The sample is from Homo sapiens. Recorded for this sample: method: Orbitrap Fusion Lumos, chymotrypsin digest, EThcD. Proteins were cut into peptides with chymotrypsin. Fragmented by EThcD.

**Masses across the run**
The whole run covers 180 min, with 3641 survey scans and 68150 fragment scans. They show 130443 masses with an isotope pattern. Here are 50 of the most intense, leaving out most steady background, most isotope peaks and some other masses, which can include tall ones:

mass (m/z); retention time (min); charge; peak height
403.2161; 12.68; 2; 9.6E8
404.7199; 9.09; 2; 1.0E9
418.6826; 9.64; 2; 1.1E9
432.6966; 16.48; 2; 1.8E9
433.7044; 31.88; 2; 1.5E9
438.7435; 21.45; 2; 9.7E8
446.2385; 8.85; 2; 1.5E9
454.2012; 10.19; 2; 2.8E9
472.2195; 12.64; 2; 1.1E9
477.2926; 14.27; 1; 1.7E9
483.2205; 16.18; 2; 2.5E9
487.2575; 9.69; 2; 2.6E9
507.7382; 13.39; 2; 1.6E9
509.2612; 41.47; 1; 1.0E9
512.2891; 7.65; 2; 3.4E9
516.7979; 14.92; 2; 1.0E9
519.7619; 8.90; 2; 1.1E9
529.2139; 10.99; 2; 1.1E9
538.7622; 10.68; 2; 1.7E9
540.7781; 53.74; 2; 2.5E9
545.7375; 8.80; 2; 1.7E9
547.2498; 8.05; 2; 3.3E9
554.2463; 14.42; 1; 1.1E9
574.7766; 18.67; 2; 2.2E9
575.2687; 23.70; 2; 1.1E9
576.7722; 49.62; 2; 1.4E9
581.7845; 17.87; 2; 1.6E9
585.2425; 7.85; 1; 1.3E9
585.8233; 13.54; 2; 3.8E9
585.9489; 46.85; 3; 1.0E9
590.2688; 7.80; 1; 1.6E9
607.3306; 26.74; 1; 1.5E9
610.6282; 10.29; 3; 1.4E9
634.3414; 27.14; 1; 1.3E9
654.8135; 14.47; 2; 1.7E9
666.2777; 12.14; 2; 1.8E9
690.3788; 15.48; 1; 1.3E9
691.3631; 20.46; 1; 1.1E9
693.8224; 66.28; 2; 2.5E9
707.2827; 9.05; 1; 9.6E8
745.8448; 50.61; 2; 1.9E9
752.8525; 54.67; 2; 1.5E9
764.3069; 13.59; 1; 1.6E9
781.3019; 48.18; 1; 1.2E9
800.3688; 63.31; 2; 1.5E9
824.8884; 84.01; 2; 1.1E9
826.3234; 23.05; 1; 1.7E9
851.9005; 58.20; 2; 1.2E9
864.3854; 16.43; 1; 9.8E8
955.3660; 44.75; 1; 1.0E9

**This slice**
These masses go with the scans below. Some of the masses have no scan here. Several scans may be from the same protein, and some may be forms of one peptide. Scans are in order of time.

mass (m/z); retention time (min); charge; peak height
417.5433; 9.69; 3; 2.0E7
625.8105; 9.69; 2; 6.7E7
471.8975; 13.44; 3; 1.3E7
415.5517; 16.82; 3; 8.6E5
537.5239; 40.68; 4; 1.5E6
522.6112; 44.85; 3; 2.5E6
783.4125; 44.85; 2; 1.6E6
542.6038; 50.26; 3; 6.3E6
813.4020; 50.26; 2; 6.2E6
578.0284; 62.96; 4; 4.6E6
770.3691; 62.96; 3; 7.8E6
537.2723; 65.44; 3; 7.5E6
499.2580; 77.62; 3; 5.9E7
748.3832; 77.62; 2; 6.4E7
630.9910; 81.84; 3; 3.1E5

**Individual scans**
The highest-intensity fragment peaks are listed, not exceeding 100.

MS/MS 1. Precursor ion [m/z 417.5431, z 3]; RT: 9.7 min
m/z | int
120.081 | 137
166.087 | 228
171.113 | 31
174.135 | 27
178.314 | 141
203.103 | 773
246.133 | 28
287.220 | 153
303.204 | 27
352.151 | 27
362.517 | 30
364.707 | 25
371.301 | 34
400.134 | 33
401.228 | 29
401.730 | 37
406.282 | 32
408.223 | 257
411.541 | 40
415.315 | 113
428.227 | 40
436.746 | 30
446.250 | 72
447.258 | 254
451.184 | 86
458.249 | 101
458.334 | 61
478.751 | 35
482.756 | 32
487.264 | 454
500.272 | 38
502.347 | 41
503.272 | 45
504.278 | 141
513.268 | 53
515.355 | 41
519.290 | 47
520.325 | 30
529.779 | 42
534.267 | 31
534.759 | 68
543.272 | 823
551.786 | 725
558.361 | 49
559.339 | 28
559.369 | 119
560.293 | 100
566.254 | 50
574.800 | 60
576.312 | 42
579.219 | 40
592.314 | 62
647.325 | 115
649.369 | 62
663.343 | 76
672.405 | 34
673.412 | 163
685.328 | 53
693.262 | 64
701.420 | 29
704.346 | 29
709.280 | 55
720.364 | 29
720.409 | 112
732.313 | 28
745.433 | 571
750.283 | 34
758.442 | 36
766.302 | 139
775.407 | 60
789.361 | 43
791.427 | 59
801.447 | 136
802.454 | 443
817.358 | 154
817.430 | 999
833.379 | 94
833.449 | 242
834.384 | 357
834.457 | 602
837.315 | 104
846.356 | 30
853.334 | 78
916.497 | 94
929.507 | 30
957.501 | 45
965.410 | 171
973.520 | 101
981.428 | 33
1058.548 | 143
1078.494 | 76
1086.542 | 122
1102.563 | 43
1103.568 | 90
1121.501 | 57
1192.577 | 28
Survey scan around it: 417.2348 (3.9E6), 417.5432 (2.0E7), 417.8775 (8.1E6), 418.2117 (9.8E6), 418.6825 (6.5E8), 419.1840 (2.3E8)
ID: RIKSGNENGEF (prob. 99%)
Source protein: EGF-containing fibulin-like extracellular matrix protein 1 (EFEMP1, Q12805)
Explained peaks: 120.081 = Imm-F, 166.087 = y1, 174.135 = c1, 287.220 = c2, 352.151 = y3, 401.730 = c7 2+, 411.541 = precursor-H2O 3+, 415.315 = c3, 451.184 = z4+H, 478.751 = b9 2+, 487.264 = c9 2+, 502.347 = c4, 534.267 = b10-H2O 2+, 534.759 = b10-NH3 2+, 543.272 = b10 2+, 551.786 = c10 2+, 558.361 = c5-H, 559.369 = c5, 579.219 = z5, 672.405 = c6-H, 673.412 = c6, 693.262 = z6, 709.280 = y6, 750.283 = z7, 766.302 = y7, 801.447 = c7-H, 802.454 = c7, 837.315 = z8, 853.334 = y8, 916.497 = c8, 965.410 = z9, 973.520 = c9, 981.428 = y9, 1078.494 = z10, 1102.563 = c10

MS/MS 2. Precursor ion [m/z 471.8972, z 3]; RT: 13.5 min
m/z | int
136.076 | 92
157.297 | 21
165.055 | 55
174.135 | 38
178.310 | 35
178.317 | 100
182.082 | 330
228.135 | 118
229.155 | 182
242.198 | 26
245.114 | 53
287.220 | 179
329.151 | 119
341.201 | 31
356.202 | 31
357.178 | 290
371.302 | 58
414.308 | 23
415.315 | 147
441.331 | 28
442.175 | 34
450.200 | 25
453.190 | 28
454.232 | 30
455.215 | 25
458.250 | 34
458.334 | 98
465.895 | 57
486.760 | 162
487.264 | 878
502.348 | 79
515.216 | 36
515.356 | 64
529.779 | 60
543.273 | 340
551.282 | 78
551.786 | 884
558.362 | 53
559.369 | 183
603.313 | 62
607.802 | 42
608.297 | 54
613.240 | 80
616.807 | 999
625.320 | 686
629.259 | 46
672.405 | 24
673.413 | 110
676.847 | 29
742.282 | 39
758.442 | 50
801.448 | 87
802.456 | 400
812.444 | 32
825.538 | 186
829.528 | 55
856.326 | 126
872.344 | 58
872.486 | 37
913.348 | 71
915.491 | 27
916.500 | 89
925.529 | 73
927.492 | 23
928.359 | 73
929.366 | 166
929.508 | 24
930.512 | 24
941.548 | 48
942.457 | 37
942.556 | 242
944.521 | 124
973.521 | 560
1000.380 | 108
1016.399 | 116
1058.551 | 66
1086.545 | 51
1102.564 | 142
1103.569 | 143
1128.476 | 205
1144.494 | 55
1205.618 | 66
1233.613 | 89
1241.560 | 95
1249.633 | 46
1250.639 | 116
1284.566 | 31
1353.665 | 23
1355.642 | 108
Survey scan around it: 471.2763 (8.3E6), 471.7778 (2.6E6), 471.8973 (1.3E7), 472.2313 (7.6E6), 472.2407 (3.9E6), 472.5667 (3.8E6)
Relative to scan 1, the neutral mass is about 163.06 Da heavier. Shared peaks include scan 1's c5, c6, c7, c8, c9, c9 2+, c10 and c10 2+. Moved by the same mass: scan 1's y1 to 329.151 (y2 here), y3 to 515.216 (y4 here), y6 to 872.344 (y7 here), y7 to 929.366 (y8 here), y8 to 1016.399 (y9 here).
ID: RIKSGNENGEFY (prob. 99%)
Source protein: EGF-containing fibulin-like extracellular matrix protein 1 (EFEMP1, Q12805)
Explained peaks: 136.076 = Imm-Y, 174.135 = c1, 182.082 = y1, 242.198 = a2, 287.220 = c2, 329.151 = y2, 414.308 = c3-H, 415.315 = c3, 442.175 = z3, 465.895 = precursor-H2O 3+, 487.264 = c9 2+, 502.348 = c4, 515.216 = y4, 543.273 = b10 2+, 551.786 = c10 2+, 558.362 = c5-H, 559.369 = c5, 607.802 = b11-H2O 2+, 608.297 = b11-NH3 2+, 613.240 = z5, 616.807 = b11 2+, 625.320 = c11 2+, 629.259 = y5, 672.405 = c6-H, 673.413 = c6, 742.282 = z6, 801.448 = c7-H, 802.456 = c7, 856.326 = z7, 872.344 = y7, 913.348 = z8, 915.491 = c8-H, 916.500 = c8, 929.366 = y8, 973.521 = c9, 1000.380 = z9, 1016.399 = y9, 1102.564 = c10, 1103.569 = c10 isotope, 1128.476 = z10, 1144.494 = y10, 1241.560 = z11, 1249.633 = c11

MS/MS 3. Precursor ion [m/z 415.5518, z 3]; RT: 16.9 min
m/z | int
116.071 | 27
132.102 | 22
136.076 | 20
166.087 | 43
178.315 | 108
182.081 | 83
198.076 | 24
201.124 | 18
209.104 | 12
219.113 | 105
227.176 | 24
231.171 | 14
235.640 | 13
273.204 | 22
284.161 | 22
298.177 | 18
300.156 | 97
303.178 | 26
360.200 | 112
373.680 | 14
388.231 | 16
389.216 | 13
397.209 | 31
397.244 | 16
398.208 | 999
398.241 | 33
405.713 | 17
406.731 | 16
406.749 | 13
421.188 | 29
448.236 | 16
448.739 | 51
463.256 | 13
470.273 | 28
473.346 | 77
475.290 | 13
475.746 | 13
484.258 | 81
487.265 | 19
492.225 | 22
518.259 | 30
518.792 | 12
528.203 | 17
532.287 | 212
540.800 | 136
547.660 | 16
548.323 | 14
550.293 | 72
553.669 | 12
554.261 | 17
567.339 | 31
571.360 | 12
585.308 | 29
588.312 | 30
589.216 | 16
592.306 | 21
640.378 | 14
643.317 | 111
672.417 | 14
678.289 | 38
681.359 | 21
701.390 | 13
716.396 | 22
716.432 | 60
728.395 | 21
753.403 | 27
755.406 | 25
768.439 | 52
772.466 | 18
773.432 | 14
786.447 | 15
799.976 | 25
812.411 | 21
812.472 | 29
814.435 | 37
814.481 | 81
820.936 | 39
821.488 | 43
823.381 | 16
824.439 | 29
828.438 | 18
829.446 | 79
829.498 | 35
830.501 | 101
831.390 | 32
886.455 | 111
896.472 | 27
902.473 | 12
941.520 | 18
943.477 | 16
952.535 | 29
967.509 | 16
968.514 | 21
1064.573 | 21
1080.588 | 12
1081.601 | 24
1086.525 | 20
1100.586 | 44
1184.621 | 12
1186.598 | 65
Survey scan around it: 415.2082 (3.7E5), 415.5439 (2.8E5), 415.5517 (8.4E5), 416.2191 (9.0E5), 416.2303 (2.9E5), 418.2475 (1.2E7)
ID: ERGEPGRPALY (prob. 99%)
Source protein: 5-hydroxymethyl-dUMP N-hydrolase (DNPH1, O43598)
Explained peaks: 136.076 = Imm-Y, 182.081 = y1, 303.178 = c2, 360.200 = c3, 448.739 = c8 2+, 463.256 = y4, 475.746 = b9 2+, 484.258 = c9 2+, 532.287 = b10 2+, 540.800 = c10 2+, 550.293 = z10 2+, 643.317 = c6, 773.432 = y7, 886.455 = z8, 896.472 = c8, 902.473 = y8, 943.477 = z9, 967.509 = c9, 1080.588 = c10, 1100.586 = z10+H

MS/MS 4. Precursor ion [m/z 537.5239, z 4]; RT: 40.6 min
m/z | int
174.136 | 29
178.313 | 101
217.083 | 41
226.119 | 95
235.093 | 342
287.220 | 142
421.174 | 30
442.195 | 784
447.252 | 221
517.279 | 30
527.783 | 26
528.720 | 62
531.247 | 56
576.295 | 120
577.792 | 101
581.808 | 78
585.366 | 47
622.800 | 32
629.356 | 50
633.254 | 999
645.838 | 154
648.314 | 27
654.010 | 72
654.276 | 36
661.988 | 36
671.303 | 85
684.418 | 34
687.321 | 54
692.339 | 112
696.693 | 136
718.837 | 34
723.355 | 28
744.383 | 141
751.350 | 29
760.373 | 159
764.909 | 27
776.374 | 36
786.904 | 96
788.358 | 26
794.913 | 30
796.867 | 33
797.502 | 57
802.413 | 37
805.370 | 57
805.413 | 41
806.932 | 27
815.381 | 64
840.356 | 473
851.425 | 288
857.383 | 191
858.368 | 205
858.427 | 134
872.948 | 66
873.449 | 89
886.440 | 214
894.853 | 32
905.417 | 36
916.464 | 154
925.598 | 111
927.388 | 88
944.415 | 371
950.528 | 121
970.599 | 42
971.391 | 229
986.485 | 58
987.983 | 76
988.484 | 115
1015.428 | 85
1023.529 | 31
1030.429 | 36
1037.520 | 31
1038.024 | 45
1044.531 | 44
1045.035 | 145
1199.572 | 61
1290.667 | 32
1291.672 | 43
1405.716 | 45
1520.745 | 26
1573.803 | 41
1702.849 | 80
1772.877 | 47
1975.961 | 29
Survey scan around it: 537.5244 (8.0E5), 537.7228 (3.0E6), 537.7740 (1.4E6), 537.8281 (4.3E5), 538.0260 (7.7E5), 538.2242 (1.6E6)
ID: RLC[+57.0215]EKVFDPQNDKPSKW (prob. 99%)
Source protein: Actin-related protein 2/3 complex subunit 3 (ARPC3, O15145)
Explained peaks: 174.136 = c1, 287.220 = c2, 447.252 = c3, 517.279 = y4, 576.295 = c4, 581.808 = c9 2+, 629.356 = z5, 645.838 = c10 2+, 654.010 = c16 3+, 744.383 = z6, 760.373 = c12 2+, 786.904 = z13 2+, 794.913 = y13 2+, 851.425 = z14 2+, 858.427 = z7, 872.948 = c14 2+, 873.449 = c14 2+ isotope, 916.464 = c15 2+, 950.528 = c7, 986.485 = z8, 987.983 = z16 2+, 988.484 = z16 2+ isotope, 1199.572 = z10+H, 1290.667 = c10, 1291.672 = c10 isotope, 1573.803 = z13+H, 1702.849 = z14+H, 1975.961 = z16+H

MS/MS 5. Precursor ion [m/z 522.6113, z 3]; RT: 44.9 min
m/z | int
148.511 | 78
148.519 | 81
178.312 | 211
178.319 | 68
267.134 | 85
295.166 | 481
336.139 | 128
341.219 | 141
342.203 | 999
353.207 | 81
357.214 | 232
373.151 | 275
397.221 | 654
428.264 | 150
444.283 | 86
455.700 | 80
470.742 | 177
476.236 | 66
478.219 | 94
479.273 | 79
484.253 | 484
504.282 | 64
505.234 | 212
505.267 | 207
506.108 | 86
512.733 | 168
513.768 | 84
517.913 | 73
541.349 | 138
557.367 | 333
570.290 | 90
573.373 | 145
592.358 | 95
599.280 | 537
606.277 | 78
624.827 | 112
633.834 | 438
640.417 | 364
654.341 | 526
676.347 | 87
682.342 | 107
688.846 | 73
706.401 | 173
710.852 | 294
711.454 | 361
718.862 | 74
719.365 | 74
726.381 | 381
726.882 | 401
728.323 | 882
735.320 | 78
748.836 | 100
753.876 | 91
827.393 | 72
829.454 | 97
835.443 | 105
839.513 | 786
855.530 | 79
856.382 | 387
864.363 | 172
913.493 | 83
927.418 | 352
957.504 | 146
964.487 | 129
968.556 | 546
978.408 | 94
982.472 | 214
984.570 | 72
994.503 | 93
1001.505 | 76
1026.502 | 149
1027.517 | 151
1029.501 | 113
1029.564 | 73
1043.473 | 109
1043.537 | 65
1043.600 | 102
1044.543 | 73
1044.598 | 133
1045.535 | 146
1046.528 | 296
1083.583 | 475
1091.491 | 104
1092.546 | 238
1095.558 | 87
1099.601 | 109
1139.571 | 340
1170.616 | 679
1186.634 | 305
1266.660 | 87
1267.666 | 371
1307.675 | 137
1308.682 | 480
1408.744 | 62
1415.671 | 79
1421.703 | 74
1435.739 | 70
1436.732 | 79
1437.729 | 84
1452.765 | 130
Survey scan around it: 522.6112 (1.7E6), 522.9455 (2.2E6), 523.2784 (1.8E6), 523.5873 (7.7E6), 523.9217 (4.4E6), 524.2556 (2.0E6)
ID: LEHSDEQAVIKSPL (prob. 99%)
Source protein: Interferon alpha/beta receptor 2 (IFNAR2, P48551)
Explained peaks: 397.221 = c3, 428.264 = z4, 444.283 = y4, 455.700 = b8 2+, 484.253 = c4, 505.234 = b9 2+, 541.349 = z5, 557.367 = y5, 570.290 = c10 2+, 599.280 = c5, 640.417 = z6, 654.341 = z12 2+, 711.454 = z7, 718.862 = z13 2+, 719.365 = z13 2+ isotope, 726.381 = c13 2+, 726.882 = c13 2+ isotope, 728.323 = c6, 839.513 = z8, 855.530 = y8, 856.382 = c7, 927.418 = c8, 968.556 = z9, 984.570 = y9, 1083.583 = z10, 1099.601 = y10, 1139.571 = c10, 1170.616 = z11, 1186.634 = y11, 1266.660 = c11-H, 1267.666 = c11, 1307.675 = z12, 1308.682 = z12+H, 1437.729 = z13+H

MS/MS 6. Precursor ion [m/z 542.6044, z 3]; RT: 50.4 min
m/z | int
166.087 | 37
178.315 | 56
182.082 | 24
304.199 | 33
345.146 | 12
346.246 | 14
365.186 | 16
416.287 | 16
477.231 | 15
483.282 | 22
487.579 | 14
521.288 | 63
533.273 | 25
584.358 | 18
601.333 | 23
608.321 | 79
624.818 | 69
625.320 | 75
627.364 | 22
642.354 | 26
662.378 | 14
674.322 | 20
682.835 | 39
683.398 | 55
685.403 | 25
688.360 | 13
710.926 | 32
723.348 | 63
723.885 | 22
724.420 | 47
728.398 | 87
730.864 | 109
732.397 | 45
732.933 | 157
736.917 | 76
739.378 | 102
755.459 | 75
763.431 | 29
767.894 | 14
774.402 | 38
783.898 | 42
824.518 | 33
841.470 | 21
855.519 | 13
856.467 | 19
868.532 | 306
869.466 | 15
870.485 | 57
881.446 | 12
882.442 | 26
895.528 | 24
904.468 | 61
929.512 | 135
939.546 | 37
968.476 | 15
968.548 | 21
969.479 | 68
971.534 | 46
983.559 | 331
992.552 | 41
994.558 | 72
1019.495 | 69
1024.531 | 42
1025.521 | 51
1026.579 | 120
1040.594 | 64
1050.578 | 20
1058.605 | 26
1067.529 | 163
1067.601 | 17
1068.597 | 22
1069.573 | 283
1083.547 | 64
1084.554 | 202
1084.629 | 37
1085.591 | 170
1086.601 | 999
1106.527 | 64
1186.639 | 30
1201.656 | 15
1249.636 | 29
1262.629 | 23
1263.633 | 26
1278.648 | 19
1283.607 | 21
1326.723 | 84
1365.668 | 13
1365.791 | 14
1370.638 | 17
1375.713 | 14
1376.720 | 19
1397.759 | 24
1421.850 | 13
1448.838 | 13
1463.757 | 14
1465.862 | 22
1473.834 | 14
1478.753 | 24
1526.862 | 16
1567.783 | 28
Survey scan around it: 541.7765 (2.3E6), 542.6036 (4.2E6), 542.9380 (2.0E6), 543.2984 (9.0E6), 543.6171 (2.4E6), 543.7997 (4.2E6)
ID: M[+15.9949]SIRSDRSVPSDIF (prob. 99%)
Source protein: EGF-containing fibulin-like extracellular matrix protein 1 (EFEMP1, Q12805)
Explained peaks: 166.087 = y1, 365.186 = c3, 521.288 = c4, 608.321 = c5, 625.320 = c11 2+, 674.322 = b12 2+, 682.835 = c12 2+, 688.360 = z12 2+, 723.348 = c6, 730.864 = b13 2+, 739.378 = c13 2+, 904.468 = z8, 1019.495 = z9, 1106.527 = z10, 1249.636 = c11, 1262.629 = z11, 1263.633 = z11+H, 1278.648 = y11, 1375.713 = z12, 1376.720 = z12+H, 1463.757 = z13+H, 1478.753 = y13

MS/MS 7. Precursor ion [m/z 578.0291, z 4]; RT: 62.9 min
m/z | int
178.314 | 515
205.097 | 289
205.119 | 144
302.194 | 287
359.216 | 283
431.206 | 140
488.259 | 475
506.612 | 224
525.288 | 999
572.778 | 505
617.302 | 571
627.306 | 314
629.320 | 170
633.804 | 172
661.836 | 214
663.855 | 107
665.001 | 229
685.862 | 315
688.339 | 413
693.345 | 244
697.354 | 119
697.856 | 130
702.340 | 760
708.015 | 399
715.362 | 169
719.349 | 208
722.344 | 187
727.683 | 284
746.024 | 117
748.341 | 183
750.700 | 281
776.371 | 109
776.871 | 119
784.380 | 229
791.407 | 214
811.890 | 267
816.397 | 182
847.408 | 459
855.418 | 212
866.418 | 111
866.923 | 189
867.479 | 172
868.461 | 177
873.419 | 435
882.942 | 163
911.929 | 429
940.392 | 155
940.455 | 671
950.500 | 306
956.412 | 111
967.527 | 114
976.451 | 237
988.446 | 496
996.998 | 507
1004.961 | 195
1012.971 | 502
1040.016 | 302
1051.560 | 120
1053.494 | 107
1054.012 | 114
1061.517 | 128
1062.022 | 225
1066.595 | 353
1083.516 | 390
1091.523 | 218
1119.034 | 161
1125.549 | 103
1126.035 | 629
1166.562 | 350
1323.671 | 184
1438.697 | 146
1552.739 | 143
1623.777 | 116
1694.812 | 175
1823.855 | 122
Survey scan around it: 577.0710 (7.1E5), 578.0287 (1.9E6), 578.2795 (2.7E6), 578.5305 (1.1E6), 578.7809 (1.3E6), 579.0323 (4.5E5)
ID: GARGEEAAGGDRLIHEQDLEW (prob. 99%)
Source protein: 5-hydroxymethyl-dUMP N-hydrolase (DNPH1, O43598)
Explained peaks: 205.097 = y1, 302.194 = c3, 359.216 = c4, 431.206 = z3, 488.259 = c5, 572.778 = c12 2+, 617.302 = c6, 627.306 = c18 3+, 629.320 = c13 2+, 661.836 = z10 2+, 665.001 = c19 3+, 685.862 = c14 2+, 688.339 = c7, 702.340 = b20 3+, 708.015 = c20 3+, 719.349 = z11 2+, 722.344 = z19 3+, 727.683 = y19 3+, 746.024 = z20 3+, 776.371 = z13 2+, 776.871 = z13 2+ isotope, 784.380 = y13 2+, 811.890 = z14 2+, 816.397 = c9, 847.408 = z15 2+, 855.418 = y15 2+, 873.419 = c10, 882.942 = c17 2+, 911.929 = z16 2+, 940.392 = z7, 940.455 = c18 2+, 956.412 = y7, 976.451 = z17 2+, 988.446 = c11, 996.998 = c19 2+, 1004.961 = z18 2+, 1012.971 = y18 2+, 1061.517 = c20 2+, 1062.022 = c20 2+ isotope, 1166.562 = z9, 1323.671 = z10+H, 1438.697 = z11+H, 1552.739 = z13+H, 1623.777 = z14+H, 1694.812 = z15+H, 1823.855 = z16+H

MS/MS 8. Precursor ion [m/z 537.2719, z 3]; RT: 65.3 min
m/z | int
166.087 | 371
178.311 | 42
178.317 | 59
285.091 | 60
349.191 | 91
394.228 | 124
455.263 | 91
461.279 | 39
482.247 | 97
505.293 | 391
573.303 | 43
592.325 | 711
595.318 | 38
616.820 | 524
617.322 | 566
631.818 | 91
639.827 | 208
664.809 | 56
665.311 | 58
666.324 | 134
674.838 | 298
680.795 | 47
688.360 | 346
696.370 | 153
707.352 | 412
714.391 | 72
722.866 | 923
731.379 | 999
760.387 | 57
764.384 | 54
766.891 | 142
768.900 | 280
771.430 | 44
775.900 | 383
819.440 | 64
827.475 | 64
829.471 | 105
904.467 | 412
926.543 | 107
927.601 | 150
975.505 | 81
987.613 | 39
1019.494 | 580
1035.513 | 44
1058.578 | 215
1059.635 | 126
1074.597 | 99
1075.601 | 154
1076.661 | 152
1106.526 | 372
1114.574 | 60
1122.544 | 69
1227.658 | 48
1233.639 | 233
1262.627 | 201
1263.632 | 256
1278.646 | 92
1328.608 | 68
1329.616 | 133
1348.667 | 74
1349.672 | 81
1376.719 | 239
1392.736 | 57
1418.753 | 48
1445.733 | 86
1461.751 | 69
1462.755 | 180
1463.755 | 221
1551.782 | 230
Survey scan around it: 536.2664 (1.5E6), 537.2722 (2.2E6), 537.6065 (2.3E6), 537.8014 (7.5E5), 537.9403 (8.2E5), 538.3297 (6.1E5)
Relative to scan 6, this peptide measures about 16.00 Da lighter. Recurring here: scan 6's y1, y11, z8, z9, z10, z11 and z12 2+. Shifted by that mass, divided by the ion's charge: scan 6's b12 2+ to 666.324, b13 2+ to 722.866, c3 to 349.191, c4 to 505.293, c5 to 592.325.
ID: MSIRSDRSVPSDIF (prob. 99%)
Source protein: EGF-containing fibulin-like extracellular matrix protein 1 (EFEMP1, Q12805)
Explained peaks: 166.087 = y1, 349.191 = c3, 505.293 = c4, 592.325 = c5, 617.322 = c11 2+, 631.818 = z11 2+, 639.827 = y11 2+, 666.324 = b12 2+, 674.838 = c12 2+, 688.360 = z12 2+, 696.370 = y12 2+, 707.352 = c6, 722.866 = b13 2+, 731.379 = c13 2+, 764.384 = y7, 904.467 = z8, 1019.494 = z9, 1035.513 = y9, 1106.526 = z10, 1122.544 = y10, 1233.639 = c11, 1262.627 = z11, 1263.632 = z11+H, 1278.646 = y11, 1348.667 = c12, 1349.672 = c12 isotope, 1376.719 = z12+H, 1461.751 = c13, 1462.755 = z13, 1463.755 = z13+H

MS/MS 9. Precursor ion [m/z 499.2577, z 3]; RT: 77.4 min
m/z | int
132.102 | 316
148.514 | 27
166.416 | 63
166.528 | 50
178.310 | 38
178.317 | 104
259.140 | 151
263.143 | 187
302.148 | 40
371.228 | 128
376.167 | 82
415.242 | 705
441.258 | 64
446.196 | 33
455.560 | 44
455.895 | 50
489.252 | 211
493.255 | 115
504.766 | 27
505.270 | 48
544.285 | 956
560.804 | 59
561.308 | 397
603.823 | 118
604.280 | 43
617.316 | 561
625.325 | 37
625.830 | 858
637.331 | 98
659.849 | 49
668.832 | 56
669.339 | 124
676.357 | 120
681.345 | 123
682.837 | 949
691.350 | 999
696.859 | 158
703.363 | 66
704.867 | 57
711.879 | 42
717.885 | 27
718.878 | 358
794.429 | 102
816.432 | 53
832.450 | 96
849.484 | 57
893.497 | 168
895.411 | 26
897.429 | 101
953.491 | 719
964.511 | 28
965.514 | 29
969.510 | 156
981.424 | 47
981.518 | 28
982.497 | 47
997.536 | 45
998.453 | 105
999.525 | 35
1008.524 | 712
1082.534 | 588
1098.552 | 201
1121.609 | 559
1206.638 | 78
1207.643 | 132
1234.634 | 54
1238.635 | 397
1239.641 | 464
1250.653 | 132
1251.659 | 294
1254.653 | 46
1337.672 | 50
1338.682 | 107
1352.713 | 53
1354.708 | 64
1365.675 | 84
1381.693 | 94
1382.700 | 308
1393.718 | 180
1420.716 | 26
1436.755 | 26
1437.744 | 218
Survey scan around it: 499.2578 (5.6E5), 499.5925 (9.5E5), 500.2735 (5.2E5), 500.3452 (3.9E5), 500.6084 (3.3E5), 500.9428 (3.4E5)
ID: SGPREHIVDLEML (prob. 99%)
Source protein: EGF-containing fibulin-like extracellular matrix protein 1 (EFEMP1, Q12805)
Explained peaks: 132.102 = y1, 259.140 = c3, 263.143 = y2, 376.167 = z3, 415.242 = c4, 489.252 = z4, 493.255 = precursor-H2O 3+, 504.766 = c9 2+, 505.270 = y4, 544.285 = c5, 561.308 = c10 2+, 604.280 = z5, 617.316 = b11 2+, 625.830 = c11 2+, 676.357 = y11 2+, 681.345 = c6, 682.837 = b12 2+, 691.350 = c12 2+, 696.859 = z12 2+, 704.867 = y12 2+, 794.429 = c7, 816.432 = z7, 832.450 = y7, 893.497 = c8, 953.491 = z8, 969.510 = y8, 1008.524 = c9, 1082.534 = z9, 1098.552 = y9, 1121.609 = c10, 1238.635 = z10, 1239.641 = z10+H, 1250.653 = c11, 1254.653 = y10, 1381.693 = c12, 1393.718 = z12+H

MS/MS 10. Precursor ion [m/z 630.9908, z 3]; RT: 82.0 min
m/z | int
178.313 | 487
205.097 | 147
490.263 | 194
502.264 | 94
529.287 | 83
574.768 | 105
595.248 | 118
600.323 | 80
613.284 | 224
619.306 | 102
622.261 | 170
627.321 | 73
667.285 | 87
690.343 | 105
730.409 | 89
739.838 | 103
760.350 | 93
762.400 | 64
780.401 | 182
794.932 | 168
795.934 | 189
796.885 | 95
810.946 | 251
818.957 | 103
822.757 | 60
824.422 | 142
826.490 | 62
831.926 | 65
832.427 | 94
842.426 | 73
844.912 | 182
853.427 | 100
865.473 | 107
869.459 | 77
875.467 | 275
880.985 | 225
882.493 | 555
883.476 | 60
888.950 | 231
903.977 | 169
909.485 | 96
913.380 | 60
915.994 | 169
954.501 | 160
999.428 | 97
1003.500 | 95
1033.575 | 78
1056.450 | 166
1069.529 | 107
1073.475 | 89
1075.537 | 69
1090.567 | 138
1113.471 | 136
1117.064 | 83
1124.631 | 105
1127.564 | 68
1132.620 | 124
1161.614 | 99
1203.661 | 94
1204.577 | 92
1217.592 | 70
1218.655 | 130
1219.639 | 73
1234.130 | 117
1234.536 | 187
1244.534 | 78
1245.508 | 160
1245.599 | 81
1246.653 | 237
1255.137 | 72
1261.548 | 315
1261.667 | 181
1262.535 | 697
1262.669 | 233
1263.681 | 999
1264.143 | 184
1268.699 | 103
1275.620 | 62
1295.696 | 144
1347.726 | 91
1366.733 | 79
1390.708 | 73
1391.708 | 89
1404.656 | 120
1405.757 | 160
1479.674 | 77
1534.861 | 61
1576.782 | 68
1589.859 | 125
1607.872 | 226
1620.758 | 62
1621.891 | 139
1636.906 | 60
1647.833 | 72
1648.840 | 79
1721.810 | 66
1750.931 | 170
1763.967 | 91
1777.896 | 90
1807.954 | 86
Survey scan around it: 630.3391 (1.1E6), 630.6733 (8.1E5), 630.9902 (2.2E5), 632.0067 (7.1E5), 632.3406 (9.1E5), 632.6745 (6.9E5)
ID: DLSLQTSEIKEEEKEL (prob. 90%)
Source protein: Angiopoietin-related protein 3 (ANGPTL3, Q9Y5C1)
Explained peaks: 502.264 = z4, 760.350 = z6, 762.400 = c7, 780.401 = z13 2+, 824.422 = c14 2+, 831.926 = y14 2+, 832.427 = y14 2+ isotope, 888.950 = c15 2+, 1132.620 = c10, 1261.667 = c11, 1262.669 = c11 isotope, 1390.708 = c12, 1391.708 = c12 isotope, 1647.833 = c14, 1648.840 = c14 isotope

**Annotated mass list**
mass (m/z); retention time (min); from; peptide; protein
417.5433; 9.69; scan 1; RIKSGNENGEF; EFEMP1
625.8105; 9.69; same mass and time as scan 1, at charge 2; RIKSGNENGEF; EFEMP1
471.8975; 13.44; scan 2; RIKSGNENGEFY; EFEMP1
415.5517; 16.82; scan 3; ERGEPGRPALY; DNPH1
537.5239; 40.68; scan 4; RLC[+57.0215]EKVFDPQNDKPSKW; ARPC3
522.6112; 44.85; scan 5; LEHSDEQAVIKSPL; IFNAR2
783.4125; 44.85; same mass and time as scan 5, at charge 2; LEHSDEQAVIKSPL; IFNAR2
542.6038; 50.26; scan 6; M[+15.9949]SIRSDRSVPSDIF; EFEMP1
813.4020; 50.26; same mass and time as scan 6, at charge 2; M[+15.9949]SIRSDRSVPSDIF; EFEMP1
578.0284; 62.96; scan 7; GARGEEAAGGDRLIHEQDLEW; DNPH1
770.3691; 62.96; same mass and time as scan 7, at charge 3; GARGEEAAGGDRLIHEQDLEW; DNPH1
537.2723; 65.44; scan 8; MSIRSDRSVPSDIF; EFEMP1
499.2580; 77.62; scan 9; SGPREHIVDLEML; EFEMP1
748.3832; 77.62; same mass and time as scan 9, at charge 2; SGPREHIVDLEML; EFEMP1
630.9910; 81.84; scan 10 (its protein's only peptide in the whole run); DLSLQTSEIKEEEKEL; ANGPTL3 (rests on one peptide)

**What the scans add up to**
- Scans 1, 2, 6, 8 and 9: 4 peptides of EGF-containing fibulin-like extracellular matrix protein 1 (EFEMP1, Q12805). These scans cover residues 398-411, 427-438 and 456-468 of its 493 residues.
- Scans 3 and 7: 2 peptides of 5-hydroxymethyl-dUMP N-hydrolase (DNPH1, O43598). These scans cover residues 14-24 and 63-83 of its 174 residues.